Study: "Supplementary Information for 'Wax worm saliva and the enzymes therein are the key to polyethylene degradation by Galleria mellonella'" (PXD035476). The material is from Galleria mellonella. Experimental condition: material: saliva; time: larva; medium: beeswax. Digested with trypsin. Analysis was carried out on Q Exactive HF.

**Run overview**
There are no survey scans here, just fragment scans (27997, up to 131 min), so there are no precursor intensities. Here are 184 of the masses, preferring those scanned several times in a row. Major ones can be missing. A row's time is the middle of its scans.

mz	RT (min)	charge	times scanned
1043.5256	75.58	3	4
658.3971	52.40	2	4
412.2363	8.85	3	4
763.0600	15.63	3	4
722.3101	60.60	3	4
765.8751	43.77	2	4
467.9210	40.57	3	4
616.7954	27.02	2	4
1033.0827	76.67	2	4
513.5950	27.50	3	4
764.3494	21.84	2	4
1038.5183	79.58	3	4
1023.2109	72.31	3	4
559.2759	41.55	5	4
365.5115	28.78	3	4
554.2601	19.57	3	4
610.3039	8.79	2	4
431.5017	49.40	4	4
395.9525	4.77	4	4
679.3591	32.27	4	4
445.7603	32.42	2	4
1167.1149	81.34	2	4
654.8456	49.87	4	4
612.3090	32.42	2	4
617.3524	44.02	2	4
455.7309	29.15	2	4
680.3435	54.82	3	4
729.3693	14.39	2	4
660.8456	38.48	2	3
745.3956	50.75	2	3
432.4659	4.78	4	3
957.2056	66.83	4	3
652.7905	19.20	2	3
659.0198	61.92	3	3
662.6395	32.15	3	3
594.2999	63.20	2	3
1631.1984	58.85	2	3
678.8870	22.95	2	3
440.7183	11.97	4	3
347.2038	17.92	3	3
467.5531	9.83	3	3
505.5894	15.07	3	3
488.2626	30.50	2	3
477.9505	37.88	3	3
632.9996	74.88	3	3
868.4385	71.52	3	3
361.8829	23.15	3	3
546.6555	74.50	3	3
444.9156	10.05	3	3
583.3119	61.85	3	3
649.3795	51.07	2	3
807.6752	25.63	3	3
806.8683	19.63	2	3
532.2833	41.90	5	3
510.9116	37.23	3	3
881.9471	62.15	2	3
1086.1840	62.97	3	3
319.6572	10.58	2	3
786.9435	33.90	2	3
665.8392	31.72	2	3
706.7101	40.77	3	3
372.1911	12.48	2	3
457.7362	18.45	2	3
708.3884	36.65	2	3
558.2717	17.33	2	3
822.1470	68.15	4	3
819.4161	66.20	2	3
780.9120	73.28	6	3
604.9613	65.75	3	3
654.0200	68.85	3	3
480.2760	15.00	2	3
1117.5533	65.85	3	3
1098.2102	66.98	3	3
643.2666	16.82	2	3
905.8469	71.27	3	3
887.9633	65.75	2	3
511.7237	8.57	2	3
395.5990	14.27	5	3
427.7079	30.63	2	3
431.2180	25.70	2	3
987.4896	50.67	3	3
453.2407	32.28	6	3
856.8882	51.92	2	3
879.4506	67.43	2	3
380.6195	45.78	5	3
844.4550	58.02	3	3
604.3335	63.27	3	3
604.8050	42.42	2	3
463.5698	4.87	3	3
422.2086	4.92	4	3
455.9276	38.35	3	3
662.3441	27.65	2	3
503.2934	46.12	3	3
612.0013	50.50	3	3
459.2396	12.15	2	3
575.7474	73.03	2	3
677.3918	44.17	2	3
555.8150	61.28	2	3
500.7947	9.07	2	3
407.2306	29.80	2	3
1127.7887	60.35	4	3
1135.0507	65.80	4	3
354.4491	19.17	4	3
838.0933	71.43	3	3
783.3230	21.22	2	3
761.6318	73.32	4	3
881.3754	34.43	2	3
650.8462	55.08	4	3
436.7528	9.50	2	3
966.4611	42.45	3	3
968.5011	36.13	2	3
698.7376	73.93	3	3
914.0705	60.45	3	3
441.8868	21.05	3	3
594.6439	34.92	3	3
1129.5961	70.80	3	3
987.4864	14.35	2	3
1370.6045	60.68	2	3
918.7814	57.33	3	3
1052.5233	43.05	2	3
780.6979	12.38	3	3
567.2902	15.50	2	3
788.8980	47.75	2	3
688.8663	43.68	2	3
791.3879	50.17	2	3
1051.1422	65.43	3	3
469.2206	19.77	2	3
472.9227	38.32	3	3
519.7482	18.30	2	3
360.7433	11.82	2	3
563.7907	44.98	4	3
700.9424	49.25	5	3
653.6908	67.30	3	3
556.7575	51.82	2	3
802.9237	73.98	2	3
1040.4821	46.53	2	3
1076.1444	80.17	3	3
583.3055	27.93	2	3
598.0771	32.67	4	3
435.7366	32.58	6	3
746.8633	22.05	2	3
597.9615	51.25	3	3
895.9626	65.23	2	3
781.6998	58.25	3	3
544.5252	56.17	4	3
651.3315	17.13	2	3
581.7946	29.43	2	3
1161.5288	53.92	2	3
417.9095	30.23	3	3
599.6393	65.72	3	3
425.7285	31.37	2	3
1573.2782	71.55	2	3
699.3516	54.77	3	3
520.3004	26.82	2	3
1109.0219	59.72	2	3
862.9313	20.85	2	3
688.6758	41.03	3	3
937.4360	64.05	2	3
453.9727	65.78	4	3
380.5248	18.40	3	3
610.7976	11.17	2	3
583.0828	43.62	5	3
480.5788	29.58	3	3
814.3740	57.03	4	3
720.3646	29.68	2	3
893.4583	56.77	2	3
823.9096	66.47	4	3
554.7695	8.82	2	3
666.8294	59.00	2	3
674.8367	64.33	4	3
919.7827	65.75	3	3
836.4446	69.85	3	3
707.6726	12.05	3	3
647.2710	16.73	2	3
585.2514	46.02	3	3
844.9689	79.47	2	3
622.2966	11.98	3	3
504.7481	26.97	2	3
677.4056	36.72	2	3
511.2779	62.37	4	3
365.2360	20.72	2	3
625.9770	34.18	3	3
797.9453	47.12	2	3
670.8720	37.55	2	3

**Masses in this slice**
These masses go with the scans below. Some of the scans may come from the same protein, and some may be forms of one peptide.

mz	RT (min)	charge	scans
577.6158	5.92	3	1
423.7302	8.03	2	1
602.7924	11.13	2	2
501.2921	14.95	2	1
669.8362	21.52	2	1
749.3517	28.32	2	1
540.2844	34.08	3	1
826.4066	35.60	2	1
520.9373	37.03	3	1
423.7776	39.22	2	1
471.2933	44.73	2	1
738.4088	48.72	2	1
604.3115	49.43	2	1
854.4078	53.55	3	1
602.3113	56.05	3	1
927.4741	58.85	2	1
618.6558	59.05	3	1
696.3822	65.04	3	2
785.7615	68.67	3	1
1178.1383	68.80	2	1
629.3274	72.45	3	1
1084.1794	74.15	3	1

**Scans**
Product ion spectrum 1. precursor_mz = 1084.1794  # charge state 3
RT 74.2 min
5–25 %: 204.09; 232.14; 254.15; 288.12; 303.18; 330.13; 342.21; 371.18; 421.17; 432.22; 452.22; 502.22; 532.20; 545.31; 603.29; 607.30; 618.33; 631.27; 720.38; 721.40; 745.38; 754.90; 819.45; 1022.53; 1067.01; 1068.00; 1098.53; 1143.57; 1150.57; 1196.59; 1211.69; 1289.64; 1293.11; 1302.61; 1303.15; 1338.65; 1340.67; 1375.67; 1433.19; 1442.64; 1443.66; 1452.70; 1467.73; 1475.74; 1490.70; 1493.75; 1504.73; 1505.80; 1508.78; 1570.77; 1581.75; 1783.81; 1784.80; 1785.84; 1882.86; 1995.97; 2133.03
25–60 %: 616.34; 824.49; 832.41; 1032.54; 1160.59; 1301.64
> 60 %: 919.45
ID: ATVDDFPLC(cam)VHLVSDEYEQLSSEALEAGR
Estimated confidence: 0.99
From: Large ribosomal subunit protein uL16 (RpL10, A0A3G1T1I2)
Annotated peaks: [(919.45, "y9"), (1032.54, "y10"), (832.41, "y8"), (616.34, "y6"), (1160.59, "y11"), (1301.64, "y23 2+"), (1784.80, "y16 isotope"), (303.18, "y3"), (1783.81, "y16"), (545.31, "y5"), (1882.86, "y17"), (745.38, "y7"), (1289.64, "y12"), (254.15, "b3-H2O"), (1995.97, "y18"), (330.13, "int(VDD)"), (720.38, "int(PLC(cam)VHL)"), (432.22, "y4"), (1452.70, "y13"), (1467.73, "b13"), (502.22, "b5"), (232.14, "y2"), (1293.11, "y23-NH3 2+"), (1581.75, "y14"), (607.30, "int(PLC(cam)VH)"), (1067.01, "y19 2+"), (631.27, "b6-H2O"), (1143.57, "y11-NH3"), (371.18, "int(PLC(cam))"), (2133.03, "y19"), (421.17, "int(YEQ)"), (288.12, "int(SEA)")]

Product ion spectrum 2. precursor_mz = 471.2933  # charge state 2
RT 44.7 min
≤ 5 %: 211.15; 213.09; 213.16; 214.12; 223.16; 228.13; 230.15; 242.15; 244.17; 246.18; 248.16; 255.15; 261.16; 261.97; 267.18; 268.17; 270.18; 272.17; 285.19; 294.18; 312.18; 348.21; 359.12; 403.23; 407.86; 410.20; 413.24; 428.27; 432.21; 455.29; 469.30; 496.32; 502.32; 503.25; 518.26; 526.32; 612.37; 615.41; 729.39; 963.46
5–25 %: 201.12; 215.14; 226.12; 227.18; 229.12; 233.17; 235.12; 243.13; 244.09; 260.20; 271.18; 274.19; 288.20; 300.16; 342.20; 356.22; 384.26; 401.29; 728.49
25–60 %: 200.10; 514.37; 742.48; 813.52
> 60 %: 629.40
ID: GAALDLLLR
Estimated confidence: 0.99
From: Microsomal triacylglycerol transfer protein (LOC113519991, A0ABM3MIC0)
Annotated peaks: [(629.40, "y5"), (514.37, "y4"), (742.48, "y6"), (200.10, "b3"), (813.52, "y7"), (227.18, "int(LL)"), (229.12, "int(LD)"), (401.29, "y3"), (271.18, "y2-NH3"), (201.12, "int(LD-CO)"), (288.20, "y2"), (342.20, "int(LDL)"), (300.16, "int(ALD)"), (384.26, "y3-NH3"), (455.29, "int(LDLL)"), (612.37, "y5-NH3"), (410.20, "b5-H2O"), (413.24, "int(ALDL)")]

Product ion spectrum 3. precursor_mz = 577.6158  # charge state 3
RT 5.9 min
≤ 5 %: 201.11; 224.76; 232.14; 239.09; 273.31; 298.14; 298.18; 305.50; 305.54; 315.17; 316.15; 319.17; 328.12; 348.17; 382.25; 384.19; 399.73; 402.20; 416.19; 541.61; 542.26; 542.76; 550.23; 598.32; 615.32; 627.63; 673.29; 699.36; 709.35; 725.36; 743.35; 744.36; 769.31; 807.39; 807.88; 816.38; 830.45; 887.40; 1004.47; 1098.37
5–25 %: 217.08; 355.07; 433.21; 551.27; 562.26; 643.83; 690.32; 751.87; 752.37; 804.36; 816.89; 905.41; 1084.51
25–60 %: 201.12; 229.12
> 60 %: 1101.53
ID: VESEGKPVTNQENSGR
Estimated confidence: 0.99
From: Bleomycin hydrolase (LOC113515110, A0ABM3ML01)
Annotated peaks: [(1101.53, "y10"), (201.12, "a2"), (229.12, "b2"), (905.41, "y8"), (752.37, "y14 2+ isotope"), (433.21, "y4"), (751.87, "y14 2+"), (551.27, "y10 2+"), (562.26, "y5"), (804.36, "y7"), (1084.51, "y10-NH3"), (690.32, "y6"), (643.83, "y12 2+"), (217.08, "int(ES)"), (816.89, "y15 2+ isotope"), (816.38, "y15 2+"), (315.17, "int(EGK)"), (807.88, "y15-NH3 2+"), (1004.47, "y9"), (673.29, "y6-NH3"), (743.35, "y14-NH3 2+"), (402.20, "int(SEGK)"), (807.39, "y15-H2O 2+"), (416.19, "y4-NH3"), (615.32, "y11 2+"), (542.76, "y10-NH3 2+"), (298.14, "b3-H2O"), (709.35, "b7-H2O"), (887.40, "y8-H2O"), (319.17, "y3"), (316.15, "b3"), (542.26, "y10-H2O 2+"), (382.25, "int(GKPV)"), (298.18, "int(PVT)"), (232.14, "y2")]

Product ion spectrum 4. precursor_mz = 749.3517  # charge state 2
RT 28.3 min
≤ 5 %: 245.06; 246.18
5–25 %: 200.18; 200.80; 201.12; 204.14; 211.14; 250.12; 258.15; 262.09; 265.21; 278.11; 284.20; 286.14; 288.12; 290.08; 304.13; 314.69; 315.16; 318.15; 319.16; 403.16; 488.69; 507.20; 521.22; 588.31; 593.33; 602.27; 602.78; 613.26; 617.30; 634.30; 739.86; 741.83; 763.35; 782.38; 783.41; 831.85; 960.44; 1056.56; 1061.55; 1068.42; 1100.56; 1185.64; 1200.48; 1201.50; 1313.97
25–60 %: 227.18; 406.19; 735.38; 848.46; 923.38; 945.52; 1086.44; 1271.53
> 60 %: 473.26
ID: IIANYC(cam)ELDSN(deam)GK
Estimated confidence: 0.99
From: 5'-nucleotidase (LOC113509091, A0A6J3BSY6)
Annotated peaks: [(227.18, "b2"), (1271.53, "y11"), (406.19, "y4"), (923.38, "y8"), (1086.44, "y9"), (521.22, "y5"), (763.35, "y7"), (1200.48, "y10"), (204.14, "y2"), (634.30, "y6"), (319.16, "y3"), (960.44, "b8-NH3"), (403.16, "int(C(cam)EL)")]

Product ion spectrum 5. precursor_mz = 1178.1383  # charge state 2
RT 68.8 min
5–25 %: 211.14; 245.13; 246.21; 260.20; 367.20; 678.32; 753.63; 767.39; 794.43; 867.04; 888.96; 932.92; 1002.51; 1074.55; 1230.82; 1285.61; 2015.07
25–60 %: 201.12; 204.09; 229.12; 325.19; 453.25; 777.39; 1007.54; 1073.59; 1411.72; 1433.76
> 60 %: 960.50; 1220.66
ID: DILPLNQQNVFISNEEQLLK
Estimated confidence: 0.90
From: 5'-nucleotidase (LOC113509091, A0A6J3BSY6)
Annotated peaks: [(1220.66, "y10"), (960.50, "y8"), (1073.59, "y9"), (1007.54, "y17 2+"), (325.19, "int(PLN)"), (201.12, "a2"), (1433.76, "y12"), (229.12, "b2"), (453.25, "int(PLNQ)"), (211.14, "int(LP)"), (260.20, "y2")]

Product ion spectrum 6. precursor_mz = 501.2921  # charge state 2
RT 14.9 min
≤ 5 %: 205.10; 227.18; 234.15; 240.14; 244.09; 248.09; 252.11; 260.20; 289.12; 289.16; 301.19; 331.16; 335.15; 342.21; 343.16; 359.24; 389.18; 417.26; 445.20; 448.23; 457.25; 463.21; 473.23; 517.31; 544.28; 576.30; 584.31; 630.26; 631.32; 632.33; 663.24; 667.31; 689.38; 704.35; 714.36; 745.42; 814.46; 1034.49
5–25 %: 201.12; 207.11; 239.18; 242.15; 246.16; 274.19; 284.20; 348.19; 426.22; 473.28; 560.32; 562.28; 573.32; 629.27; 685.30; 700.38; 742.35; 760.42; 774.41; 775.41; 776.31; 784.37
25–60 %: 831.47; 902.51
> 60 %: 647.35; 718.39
ID: VALASSNLAR
Estimated confidence: 0.99
From: Glyoxalase domain-containing protein 4 (LOC113517436, A0A6J1WQZ4)
Annotated peaks: [(718.39, "y7"), (647.35, "y6"), (831.47, "y8"), (902.51, "y9"), (560.32, "y5"), (284.20, "b3"), (700.38, "y7-H2O"), (473.28, "y4"), (246.16, "y2"), (359.24, "y3"), (289.12, "int(SSN)"), (342.21, "y3-NH3")]

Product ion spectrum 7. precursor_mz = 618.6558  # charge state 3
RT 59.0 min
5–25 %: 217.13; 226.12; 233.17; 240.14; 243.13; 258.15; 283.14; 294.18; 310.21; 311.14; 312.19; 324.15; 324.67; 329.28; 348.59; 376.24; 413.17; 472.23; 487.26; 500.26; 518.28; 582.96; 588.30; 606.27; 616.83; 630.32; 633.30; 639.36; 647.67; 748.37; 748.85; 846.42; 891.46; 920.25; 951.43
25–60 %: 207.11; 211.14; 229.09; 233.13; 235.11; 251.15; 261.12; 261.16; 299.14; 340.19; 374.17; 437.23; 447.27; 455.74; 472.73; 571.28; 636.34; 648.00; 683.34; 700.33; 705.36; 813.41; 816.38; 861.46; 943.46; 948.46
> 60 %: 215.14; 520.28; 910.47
ID: AYNNLGPLTPLEFYNK
Estimated confidence: 0.90
From: Bleomycin hydrolase (LOC113515110, A0ABM3ML01)
Annotated peaks: [(910.47, "y7"), (207.11, "a2"), (455.74, "y7 2+"), (813.41, "y6"), (235.11, "b2"), (571.28, "y4"), (340.19, "int(PLE)"), (261.16, "y2"), (700.33, "y5"), (487.26, "int(PLEF)"), (633.30, "b6"), (312.19, "int(PLT)"), (294.18, "int(PLT-H2O)")]

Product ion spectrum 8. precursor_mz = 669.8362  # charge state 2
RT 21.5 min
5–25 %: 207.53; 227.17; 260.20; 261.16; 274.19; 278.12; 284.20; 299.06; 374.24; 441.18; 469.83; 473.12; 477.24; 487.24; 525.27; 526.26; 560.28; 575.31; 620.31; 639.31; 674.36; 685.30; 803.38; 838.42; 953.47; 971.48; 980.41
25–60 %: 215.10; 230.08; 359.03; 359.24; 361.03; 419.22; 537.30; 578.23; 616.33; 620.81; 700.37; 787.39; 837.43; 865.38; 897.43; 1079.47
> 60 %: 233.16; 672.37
ID: VDSSLHYYNIK
Estimated confidence: 0.90
From: Bleomycin hydrolase (LOC113515110, A0ABM3ML01)
Annotated peaks: [(700.37, "y5"), (215.10, "b2"), (837.43, "y6"), (419.22, "y6 2+"), (1079.47, "b9"), (537.30, "y4"), (578.23, "int(HYYN)"), (260.20, "y2"), (374.24, "y3"), (620.31, "y10 2+"), (639.31, "b6"), (441.18, "int(YYN)")]

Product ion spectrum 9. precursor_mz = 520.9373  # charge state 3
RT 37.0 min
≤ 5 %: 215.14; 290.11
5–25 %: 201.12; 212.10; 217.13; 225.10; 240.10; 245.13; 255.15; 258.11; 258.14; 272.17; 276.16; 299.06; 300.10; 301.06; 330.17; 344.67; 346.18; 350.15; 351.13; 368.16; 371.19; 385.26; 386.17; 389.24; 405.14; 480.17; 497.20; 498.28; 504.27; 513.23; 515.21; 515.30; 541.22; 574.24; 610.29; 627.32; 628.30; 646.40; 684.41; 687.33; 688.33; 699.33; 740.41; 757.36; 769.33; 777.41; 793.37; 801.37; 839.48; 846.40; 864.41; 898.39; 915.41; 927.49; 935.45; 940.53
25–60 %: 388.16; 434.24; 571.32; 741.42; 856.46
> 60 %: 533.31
ID: SHYWLNNIVSTAR
Estimated confidence: 0.99
From: Bleomycin hydrolase (LOC113515110, A0ABM3ML01)
Annotated peaks: [(533.31, "y5"), (434.24, "y4"), (856.46, "y8-H2O"), (388.16, "b3"), (225.10, "b2"), (574.24, "b4"), (915.41, "b7"), (687.33, "b5"), (801.37, "b6"), (330.17, "y3-NH3"), (646.40, "y6"), (515.30, "y5-H2O"), (898.39, "b7-NH3")]

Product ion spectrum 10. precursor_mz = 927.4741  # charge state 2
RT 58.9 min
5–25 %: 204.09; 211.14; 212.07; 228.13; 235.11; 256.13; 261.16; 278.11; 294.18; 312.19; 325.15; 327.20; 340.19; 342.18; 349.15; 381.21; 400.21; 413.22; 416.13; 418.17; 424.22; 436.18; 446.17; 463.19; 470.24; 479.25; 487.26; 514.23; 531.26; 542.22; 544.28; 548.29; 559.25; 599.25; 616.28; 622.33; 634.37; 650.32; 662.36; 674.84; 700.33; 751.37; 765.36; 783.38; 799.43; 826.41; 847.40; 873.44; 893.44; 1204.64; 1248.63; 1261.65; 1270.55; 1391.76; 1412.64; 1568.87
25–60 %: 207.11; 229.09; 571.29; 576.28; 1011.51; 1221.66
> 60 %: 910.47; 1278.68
Same neutral mass as scan 7, at another charge and at about the same time. The peaks in common include that scan's b2, y2, y4, y5 and y7.
ID: AYNNLGPLTPLEFYNK
Estimated confidence: 0.99
From: Bleomycin hydrolase (LOC113515110, A0ABM3ML01)
Annotated peaks: [(1278.68, "y11"), (910.47, "y7"), (1221.66, "y10"), (1011.51, "y8"), (229.09, "int(NN)"), (576.28, "b5"), (207.11, "a2"), (571.29, "y4"), (228.13, "int(NL)"), (235.11, "b2"), (463.19, "b4"), (261.16, "y2"), (424.22, "y3"), (487.26, "int(PLEF)"), (340.19, "int(PLE)"), (342.18, "int(NNL)"), (700.33, "y5"), (893.44, "y7-NH3"), (446.17, "b4-NH3"), (1391.76, "y12"), (211.14, "int(PL)"), (616.28, "b6-NH3"), (278.11, "int(YN)"), (349.15, "b3"), (1261.65, "y11-NH3"), (650.32, "int(PLEFY)"), (559.25, "b5-NH3"), (312.19, "int(PLT)"), (826.41, "b8-NH3"), (294.18, "int(PLT-H2O)"), (1204.64, "y10-NH3")]

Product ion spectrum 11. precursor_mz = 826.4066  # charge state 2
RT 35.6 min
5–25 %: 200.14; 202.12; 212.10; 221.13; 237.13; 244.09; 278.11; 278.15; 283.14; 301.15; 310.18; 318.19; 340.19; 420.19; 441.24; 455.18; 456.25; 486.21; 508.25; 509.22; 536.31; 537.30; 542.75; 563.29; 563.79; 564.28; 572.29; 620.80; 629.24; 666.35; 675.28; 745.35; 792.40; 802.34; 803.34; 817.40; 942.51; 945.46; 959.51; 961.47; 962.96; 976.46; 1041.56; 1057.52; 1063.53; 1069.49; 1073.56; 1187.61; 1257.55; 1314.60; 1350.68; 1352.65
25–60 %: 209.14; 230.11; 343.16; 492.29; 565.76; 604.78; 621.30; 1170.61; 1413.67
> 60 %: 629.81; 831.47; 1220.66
ID: QTAYNNQPIETLMK as its M+1 isotope
Estimated confidence: 0.90
From: Bleomycin hydrolase (LOC113515110, A0ABM3ML01)
Annotated peaks: [(831.47, "y7"), (492.29, "y4"), (230.11, "b2"), (278.15, "y2"), (283.14, "b3-H2O"), (1187.61, "y10"), (340.19, "int(PIE)"), (803.34, "b7-NH3"), (212.10, "b2-H2O"), (1350.68, "y11"), (817.40, "precursor-NH3 2+"), (1073.56, "y9"), (441.24, "int(PIET)"), (675.28, "b6-NH3"), (202.12, "a2"), (802.34, "b7-H2O"), (301.15, "b3")]

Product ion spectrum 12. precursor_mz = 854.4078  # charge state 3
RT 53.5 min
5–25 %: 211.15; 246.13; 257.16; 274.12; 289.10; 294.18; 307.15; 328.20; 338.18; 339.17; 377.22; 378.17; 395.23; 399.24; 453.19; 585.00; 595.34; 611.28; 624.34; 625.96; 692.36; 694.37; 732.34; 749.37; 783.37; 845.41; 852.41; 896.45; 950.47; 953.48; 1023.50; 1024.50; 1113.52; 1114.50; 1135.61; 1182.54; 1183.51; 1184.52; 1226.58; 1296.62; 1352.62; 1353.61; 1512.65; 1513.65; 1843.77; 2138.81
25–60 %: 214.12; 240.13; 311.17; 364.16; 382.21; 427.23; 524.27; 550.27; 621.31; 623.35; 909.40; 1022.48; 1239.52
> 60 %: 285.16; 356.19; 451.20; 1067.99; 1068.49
ID: AAAAAAPPVTEVC(cam)LGC(cam)IC(cam)QAVSGC(cam)K
Estimated confidence: 0.99
From: lysozyme (LOC113518282, A0ABM3MIA9)
Annotated peaks: [(356.19, "b5"), (1068.49, "y19 2+ isotope"), (451.20, "y4"), (1067.99, "y19 2+"), (285.16, "b4"), (214.12, "b3"), (1239.52, "y11"), (909.40, "y8"), (427.23, "b6"), (311.17, "int(AAAP)"), (621.31, "y6"), (240.13, "int(AAP)"), (364.16, "y3"), (524.27, "int(PPVTE)"), (1022.48, "y9"), (550.27, "y5"), (328.20, "a5"), (1513.65, "y13 isotope"), (257.16, "a4"), (783.37, "y22 3+"), (294.18, "int(PPV)"), (1512.65, "y13"), (399.24, "a6"), (749.37, "y7"), (307.15, "y2"), (1352.62, "y12"), (246.13, "int(C(cam)L-CO)"), (289.10, "int(C(cam)Q)"), (395.23, "int(PPVT)"), (732.34, "y7-NH3"), (338.18, "b5-H2O"), (274.12, "int(C(cam)L)")]

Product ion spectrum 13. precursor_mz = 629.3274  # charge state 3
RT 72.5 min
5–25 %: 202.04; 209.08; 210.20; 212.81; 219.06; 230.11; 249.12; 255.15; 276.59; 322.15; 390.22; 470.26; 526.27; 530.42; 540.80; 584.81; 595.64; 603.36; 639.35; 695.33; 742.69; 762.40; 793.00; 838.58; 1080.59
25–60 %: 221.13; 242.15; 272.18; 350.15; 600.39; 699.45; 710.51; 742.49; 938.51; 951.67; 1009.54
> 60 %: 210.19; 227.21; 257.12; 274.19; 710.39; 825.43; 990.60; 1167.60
ID: GAQYWLSAALDALHDVR
Estimated confidence: 0.99
From: Microsomal triacylglycerol transfer protein (LOC113519991, A0ABM3MIC0)
Annotated peaks: [(274.19, "y2"), (710.39, "y6"), (825.43, "y7"), (1167.60, "y11"), (257.12, "b3"), (1009.54, "y9"), (938.51, "y8"), (639.35, "y5"), (1080.59, "y10"), (540.80, "y10 2+"), (230.11, "int(SAA)"), (526.27, "y4")]

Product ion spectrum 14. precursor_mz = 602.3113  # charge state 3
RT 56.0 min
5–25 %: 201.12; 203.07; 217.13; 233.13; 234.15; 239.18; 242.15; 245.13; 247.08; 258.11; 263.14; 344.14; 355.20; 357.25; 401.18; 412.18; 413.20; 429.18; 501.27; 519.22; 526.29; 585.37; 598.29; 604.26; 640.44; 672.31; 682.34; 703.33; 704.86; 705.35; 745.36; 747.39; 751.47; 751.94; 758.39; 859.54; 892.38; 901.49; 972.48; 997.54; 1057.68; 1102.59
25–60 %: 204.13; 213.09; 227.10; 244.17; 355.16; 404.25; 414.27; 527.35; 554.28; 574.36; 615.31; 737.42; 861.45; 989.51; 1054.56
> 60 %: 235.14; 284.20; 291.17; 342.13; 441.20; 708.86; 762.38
ID: YVPDEVLQVFNQEPK
Estimated confidence: 0.99
From: Bleomycin hydrolase (LOC113515110, A0ABM3ML01)
Annotated peaks: [(235.14, "a2"), (342.13, "int(PDE)"), (441.20, "int(VPDE)"), (762.38, "y6"), (244.17, "y2"), (861.45, "y7"), (615.31, "y5"), (355.16, "int(QEP)"), (989.51, "y8"), (554.28, "int(PDEVL)"), (263.14, "b2"), (682.34, "int(PDEVLQ)"), (703.33, "b6"), (1102.59, "y9"), (972.48, "y8-NH3"), (519.22, "int(FNQE)"), (245.13, "b2-H2O"), (355.20, "y3-H2O"), (344.14, "int(DEV)"), (501.27, "y4"), (604.26, "b5"), (598.29, "y5-NH3")]

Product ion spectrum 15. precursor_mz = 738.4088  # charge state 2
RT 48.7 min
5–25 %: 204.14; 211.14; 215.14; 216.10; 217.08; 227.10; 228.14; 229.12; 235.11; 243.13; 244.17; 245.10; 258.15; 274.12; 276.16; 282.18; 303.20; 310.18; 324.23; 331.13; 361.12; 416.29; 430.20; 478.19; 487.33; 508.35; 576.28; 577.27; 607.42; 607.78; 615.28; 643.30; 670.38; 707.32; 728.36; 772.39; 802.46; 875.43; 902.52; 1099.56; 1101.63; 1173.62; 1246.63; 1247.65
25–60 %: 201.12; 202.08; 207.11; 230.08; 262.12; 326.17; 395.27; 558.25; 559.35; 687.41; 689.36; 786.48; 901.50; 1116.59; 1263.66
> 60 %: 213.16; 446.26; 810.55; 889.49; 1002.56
ID: LVFNTDVQIGLEK
Estimated confidence: 0.99
From: Bleomycin hydrolase (LOC113515110, A0ABM3ML01)
Annotated peaks: [(213.16, "b2"), (1002.56, "y9"), (446.26, "y4"), (1263.66, "y11"), (559.35, "y5"), (1116.59, "y10"), (786.48, "y7"), (901.50, "y8"), (687.41, "y6"), (670.38, "y6-NH3"), (331.13, "int(NTD)"), (1099.56, "y10-NH3"), (258.15, "y2-H2O"), (1246.63, "y11-NH3"), (276.16, "y2"), (430.20, "int(NTDV)"), (772.39, "b7-NH3")]
Apparently also in the isolation window: YASENVPLIAIVGK (2+), giving y2 204.14, b2 235.11, y3 303.20, y4 416.29, y5 487.33, y8 810.55

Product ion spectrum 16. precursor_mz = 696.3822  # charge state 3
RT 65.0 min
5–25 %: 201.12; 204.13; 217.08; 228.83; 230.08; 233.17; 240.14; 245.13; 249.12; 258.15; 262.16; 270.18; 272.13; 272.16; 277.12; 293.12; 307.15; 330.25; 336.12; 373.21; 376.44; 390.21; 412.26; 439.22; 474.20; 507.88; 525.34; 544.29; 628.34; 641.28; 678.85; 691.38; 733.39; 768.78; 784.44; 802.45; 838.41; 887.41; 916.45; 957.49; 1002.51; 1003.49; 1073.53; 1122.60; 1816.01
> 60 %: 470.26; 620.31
ID: QIAVIYNIVATC(cam)LGTPPEK
Estimated confidence: 0.90
From: Bleomycin hydrolase (LOC113515110, A0ABM3ML01)
Annotated peaks: [(470.26, "y4"), (412.26, "b4"), (1073.53, "y10"), (628.34, "y6"), (802.45, "b7"), (784.44, "b7-H2O"), (373.21, "y3"), (258.15, "y2-H2O"), (525.34, "b5")]

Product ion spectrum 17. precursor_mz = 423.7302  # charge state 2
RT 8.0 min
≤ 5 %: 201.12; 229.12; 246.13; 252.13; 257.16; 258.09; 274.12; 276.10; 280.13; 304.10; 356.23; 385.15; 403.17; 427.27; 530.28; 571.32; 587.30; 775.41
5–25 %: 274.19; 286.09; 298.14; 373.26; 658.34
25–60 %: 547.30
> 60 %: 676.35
ID: AVAMEAVR
Estimated confidence: 0.90
From: Anaphase-promoting complex subunit 5 (LOC113516894, A0A6J1WQ03)
Annotated peaks: [(676.35, "y6"), (658.34, "y6-H2O"), (274.19, "y2"), (257.16, "y2-NH3"), (775.41, "y7"), (403.17, "int(AMEA)"), (587.30, "y5-H2O")]

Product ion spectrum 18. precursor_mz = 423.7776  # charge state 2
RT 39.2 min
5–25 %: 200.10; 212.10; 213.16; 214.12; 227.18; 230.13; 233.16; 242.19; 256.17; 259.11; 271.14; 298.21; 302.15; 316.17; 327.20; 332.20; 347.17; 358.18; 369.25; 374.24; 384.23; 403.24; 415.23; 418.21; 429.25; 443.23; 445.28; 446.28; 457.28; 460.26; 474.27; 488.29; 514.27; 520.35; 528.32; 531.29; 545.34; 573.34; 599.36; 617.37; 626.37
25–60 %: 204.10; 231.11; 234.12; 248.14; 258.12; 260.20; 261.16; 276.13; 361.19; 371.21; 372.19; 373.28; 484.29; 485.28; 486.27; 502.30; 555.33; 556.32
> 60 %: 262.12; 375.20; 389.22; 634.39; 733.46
ID: LVNFLLK
Estimated confidence: 0.99
From: Bleomycin hydrolase (LOC113515110, A0ABM3ML01)
Annotated peaks: [(375.20, "int(NFL)"), (634.39, "y5"), (733.46, "y6"), (260.20, "y2"), (361.19, "int(VNF)"), (373.28, "y3"), (520.35, "y4"), (213.16, "b2"), (374.24, "int(FLL)"), (617.37, "y5-NH3"), (474.27, "b4"), (327.20, "b3"), (446.28, "a4"), (488.29, "int(NFLL)"), (242.19, "y2-H2O")]

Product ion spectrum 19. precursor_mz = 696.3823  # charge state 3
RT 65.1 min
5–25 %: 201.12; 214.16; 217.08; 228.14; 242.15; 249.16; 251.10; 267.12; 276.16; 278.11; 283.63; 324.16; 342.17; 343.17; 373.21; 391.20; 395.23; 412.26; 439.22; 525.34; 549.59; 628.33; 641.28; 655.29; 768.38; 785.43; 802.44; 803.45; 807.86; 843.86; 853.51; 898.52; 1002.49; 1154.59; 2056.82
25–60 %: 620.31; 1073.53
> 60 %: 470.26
The same precursor as scan 16 and at about the same time. Shared peaks include that scan's b4, b5, b7, y3, y4, y6 and y10.
ID: QIAVIYNIVATC(cam)LGTPPEK
Estimated confidence: 0.99
From: Bleomycin hydrolase (LOC113515110, A0ABM3ML01)
Annotated peaks: [(470.26, "y4"), (1073.53, "y10"), (898.52, "b8-NH3"), (628.33, "y6"), (802.44, "b7"), (373.21, "y3"), (525.34, "b5"), (1002.49, "y9"), (391.20, "int(IYN)"), (276.16, "y2"), (278.11, "int(YN)"), (228.14, "int(NI)"), (395.23, "b4-NH3"), (1154.59, "y11-H2O"), (214.16, "a2"), (412.26, "b4"), (324.16, "int(PPE)"), (242.15, "b2")]

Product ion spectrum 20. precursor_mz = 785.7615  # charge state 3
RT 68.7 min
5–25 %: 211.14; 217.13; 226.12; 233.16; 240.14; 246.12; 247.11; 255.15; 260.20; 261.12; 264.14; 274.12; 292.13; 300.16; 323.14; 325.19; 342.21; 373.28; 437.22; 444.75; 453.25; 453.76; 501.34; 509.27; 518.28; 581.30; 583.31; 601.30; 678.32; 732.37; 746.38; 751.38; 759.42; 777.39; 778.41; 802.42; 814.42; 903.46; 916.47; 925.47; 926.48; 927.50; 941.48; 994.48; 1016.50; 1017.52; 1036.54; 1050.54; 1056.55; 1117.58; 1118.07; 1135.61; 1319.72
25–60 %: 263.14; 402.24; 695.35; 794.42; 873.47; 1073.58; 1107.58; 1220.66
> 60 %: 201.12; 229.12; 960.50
Same neutral mass as scan 5, in a different charge state and at about the same time. Shared peaks include that scan's b2, y2, y8, y9 and y10.
ID: DILPLNQQNVFISNEEQLLK
Estimated confidence: 0.99
From: 5'-nucleotidase (LOC113509091, A0A6J3BSY6)
Annotated peaks: [(201.12, "a2"), (229.12, "b2"), (960.50, "y8"), (1220.66, "y10"), (1073.58, "y9"), (695.35, "int(PLNQQN)"), (873.47, "y7"), (342.21, "b3"), (1319.72, "y11"), (1135.61, "b10"), (325.19, "int(PLN)"), (581.30, "int(PLNQQ)"), (759.42, "y6"), (260.20, "y2"), (373.28, "y3"), (501.34, "y4"), (1056.55, "y9-NH3"), (453.25, "int(PLNQ)"), (1036.54, "b9")]

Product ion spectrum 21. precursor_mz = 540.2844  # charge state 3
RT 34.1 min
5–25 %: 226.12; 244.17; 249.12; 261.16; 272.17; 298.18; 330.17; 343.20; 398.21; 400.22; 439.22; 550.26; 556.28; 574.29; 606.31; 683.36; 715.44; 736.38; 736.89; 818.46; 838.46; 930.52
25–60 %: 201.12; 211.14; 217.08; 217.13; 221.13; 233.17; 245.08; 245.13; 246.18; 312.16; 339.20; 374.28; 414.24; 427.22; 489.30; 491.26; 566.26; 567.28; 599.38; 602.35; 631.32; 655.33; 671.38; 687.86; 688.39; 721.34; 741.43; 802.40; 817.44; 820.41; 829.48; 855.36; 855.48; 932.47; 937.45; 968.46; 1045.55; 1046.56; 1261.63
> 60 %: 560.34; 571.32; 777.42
ID: FPLSELDEQADKVK
Estimated confidence: 0.99
From: 5'-nucleotidase (LOC113509091, A0A6J3BSY6)
Annotated peaks: [(560.34, "y5"), (932.47, "y8"), (655.33, "int(PLSELD)"), (217.13, "a2"), (631.32, "y11 2+"), (802.40, "b7"), (687.86, "y12 2+"), (489.30, "y4"), (688.39, "y6"), (671.38, "y6-NH3"), (491.26, "y13 3+"), (245.13, "b2"), (246.18, "y2"), (817.44, "y7"), (312.16, "int(LSE-H2O)"), (1046.56, "y9 isotope"), (374.28, "y3"), (1261.63, "y11"), (414.24, "int(ADKV)"), (1045.55, "y9"), (574.29, "b5"), (736.89, "y13 2+ isotope"), (736.38, "y13 2+"), (298.18, "int(PLS)"), (343.20, "int(DKV)"), (400.22, "y7-H2O 2+"), (330.17, "int(LSE)"), (556.28, "b5-H2O")]
Apparently also in the isolation window: GDGGSPLVC(cam)PIQYEK (3+), giving y3 439.22, y4 567.28, y6 777.42, y7 937.45

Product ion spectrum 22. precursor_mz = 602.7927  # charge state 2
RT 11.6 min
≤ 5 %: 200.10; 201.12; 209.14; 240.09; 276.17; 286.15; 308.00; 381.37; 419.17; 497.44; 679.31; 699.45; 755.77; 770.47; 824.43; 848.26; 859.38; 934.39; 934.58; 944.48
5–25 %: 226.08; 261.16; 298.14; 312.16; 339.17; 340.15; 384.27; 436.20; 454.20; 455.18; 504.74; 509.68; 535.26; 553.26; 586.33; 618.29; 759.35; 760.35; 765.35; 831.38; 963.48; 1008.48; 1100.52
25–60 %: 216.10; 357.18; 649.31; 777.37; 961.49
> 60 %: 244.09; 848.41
ID: NELAQNVC(cam)TR
Estimated confidence: 0.99
From: Bleomycin hydrolase (LOC113515110, A0ABM3ML01)
Annotated peaks: [(848.41, "y7"), (244.09, "b2"), (777.37, "y6"), (961.49, "y8"), (357.18, "b3"), (649.31, "y5"), (216.10, "a2"), (226.08, "b2-H2O"), (436.20, "y3"), (535.26, "y4"), (340.15, "b3-NH3"), (760.35, "y6-NH3"), (339.17, "b3-H2O"), (831.38, "y7-NH3"), (759.35, "y6-H2O"), (419.17, "y3-NH3"), (276.17, "y2"), (200.10, "int(AQ)")]

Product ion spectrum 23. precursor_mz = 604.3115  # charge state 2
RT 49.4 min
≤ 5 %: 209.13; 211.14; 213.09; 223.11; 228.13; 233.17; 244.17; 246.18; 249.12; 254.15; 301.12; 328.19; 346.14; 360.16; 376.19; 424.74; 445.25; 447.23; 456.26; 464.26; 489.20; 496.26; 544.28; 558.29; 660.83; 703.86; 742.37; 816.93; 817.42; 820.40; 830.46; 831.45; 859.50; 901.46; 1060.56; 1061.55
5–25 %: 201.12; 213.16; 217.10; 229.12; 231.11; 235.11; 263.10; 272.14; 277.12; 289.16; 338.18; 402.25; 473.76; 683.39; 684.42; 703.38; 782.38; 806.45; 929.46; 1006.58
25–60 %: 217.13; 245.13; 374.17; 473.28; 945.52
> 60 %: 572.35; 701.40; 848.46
ID: FDPFEVAINR
Estimated confidence: 0.99
From: Bleomycin hydrolase (LOC113515110, A0ABM3ML01)
Annotated peaks: [(701.40, "y6"), (848.46, "y7"), (572.35, "y5"), (217.13, "int(PF-CO)"), (945.52, "y8"), (473.28, "y4"), (245.13, "int(PF)"), (374.17, "int(PFE)"), (235.11, "a2"), (201.12, "int(EV-CO)"), (402.25, "y3"), (683.39, "y6-H2O"), (263.10, "b2"), (272.14, "y2-NH3"), (277.12, "int(FE)"), (289.16, "y2"), (229.12, "int(EV)"), (249.12, "int(FE-CO)"), (228.13, "int(IN)"), (360.16, "b3"), (544.28, "int(PFEVA)"), (376.19, "int(FEV)"), (830.46, "y7-H2O"), (456.26, "y4-NH3"), (213.09, "int(DP)"), (831.45, "y7-NH3"), (447.23, "int(FEVA)"), (464.26, "y8-H2O 2+"), (424.74, "y7 2+")]

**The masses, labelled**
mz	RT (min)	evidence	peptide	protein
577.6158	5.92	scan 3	VESEGKPVTNQENSGR	Bleomycin hydrolase (A0ABM3ML01)
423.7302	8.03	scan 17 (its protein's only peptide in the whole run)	AVAMEAVR	Anaphase-promoting complex subunit 5 (A0A6J1WQ03) (rests on one peptide)
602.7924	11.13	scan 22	NELAQNVC(cam)TR	Bleomycin hydrolase (A0ABM3ML01)
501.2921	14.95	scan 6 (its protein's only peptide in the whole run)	VALASSNLAR	Glyoxalase domain-containing protein 4 (A0A6J1WQZ4) (rests on one peptide)
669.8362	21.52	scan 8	VDSSLHYYNIK	Bleomycin hydrolase (A0ABM3ML01)
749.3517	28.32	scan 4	IIANYC(cam)ELDSN(deam)GK	5'-nucleotidase (A0A6J3BSY6)
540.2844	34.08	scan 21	FPLSELDEQADKVK	5'-nucleotidase (A0A6J3BSY6)
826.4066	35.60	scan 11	QTAYNNQPIETLMK as its M+1 isotope	Bleomycin hydrolase (A0ABM3ML01)
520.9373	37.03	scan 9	SHYWLNNIVSTAR	Bleomycin hydrolase (A0ABM3ML01)
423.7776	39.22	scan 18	LVNFLLK	Bleomycin hydrolase (A0ABM3ML01)
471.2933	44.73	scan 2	GAALDLLLR	Microsomal triacylglycerol transfer protein (A0ABM3MIC0)
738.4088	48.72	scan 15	LVFNTDVQIGLEK	Bleomycin hydrolase (A0ABM3ML01)
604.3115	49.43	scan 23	FDPFEVAINR	Bleomycin hydrolase (A0ABM3ML01)
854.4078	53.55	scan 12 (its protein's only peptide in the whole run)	AAAAAAPPVTEVC(cam)LGC(cam)IC(cam)QAVSGC(cam)K	lysozyme (A0ABM3MIA9) (rests on one peptide)
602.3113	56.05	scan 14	YVPDEVLQVFNQEPK	Bleomycin hydrolase (A0ABM3ML01)
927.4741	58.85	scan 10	AYNNLGPLTPLEFYNK	Bleomycin hydrolase (A0ABM3ML01)
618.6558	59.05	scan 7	AYNNLGPLTPLEFYNK	Bleomycin hydrolase (A0ABM3ML01)
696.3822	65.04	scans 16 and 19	QIAVIYNIVATC(cam)LGTPPEK	Bleomycin hydrolase (A0ABM3ML01)
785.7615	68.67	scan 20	DILPLNQQNVFISNEEQLLK	5'-nucleotidase (A0A6J3BSY6)
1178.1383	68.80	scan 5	DILPLNQQNVFISNEEQLLK	5'-nucleotidase (A0A6J3BSY6)
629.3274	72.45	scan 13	GAQYWLSAALDALHDVR	Microsomal triacylglycerol transfer protein (A0ABM3MIC0)
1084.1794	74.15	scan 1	ATVDDFPLC(cam)VHLVSDEYEQLSSEALEAGR	RpL10

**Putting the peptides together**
- Scans 2 and 13: 2 peptides of Microsomal triacylglycerol transfer protein (LOC113519991, A0ABM3MIC0). These scans cover residues 215-231 and 538-546 of its 891 residues.
- Scans 3, 7, 8, 9, 10, 11, 14, 15, 16, 18, 19, 22 and 23: 11 peptides of Bleomycin hydrolase (LOC113515110, A0ABM3ML01). These scans cover residues 50-69, 72-98, 137-149, 158-164, 238-256, 267-282, 323-336, 374-386 and 453-467 of its 486 residues.
- Scans 4, 5, 20 and 21: 3 peptides of 5'-nucleotidase (LOC113509091, A0A6J3BSY6). These scans cover residues 31-50, 142-155 and 202-214 of its 324 residues.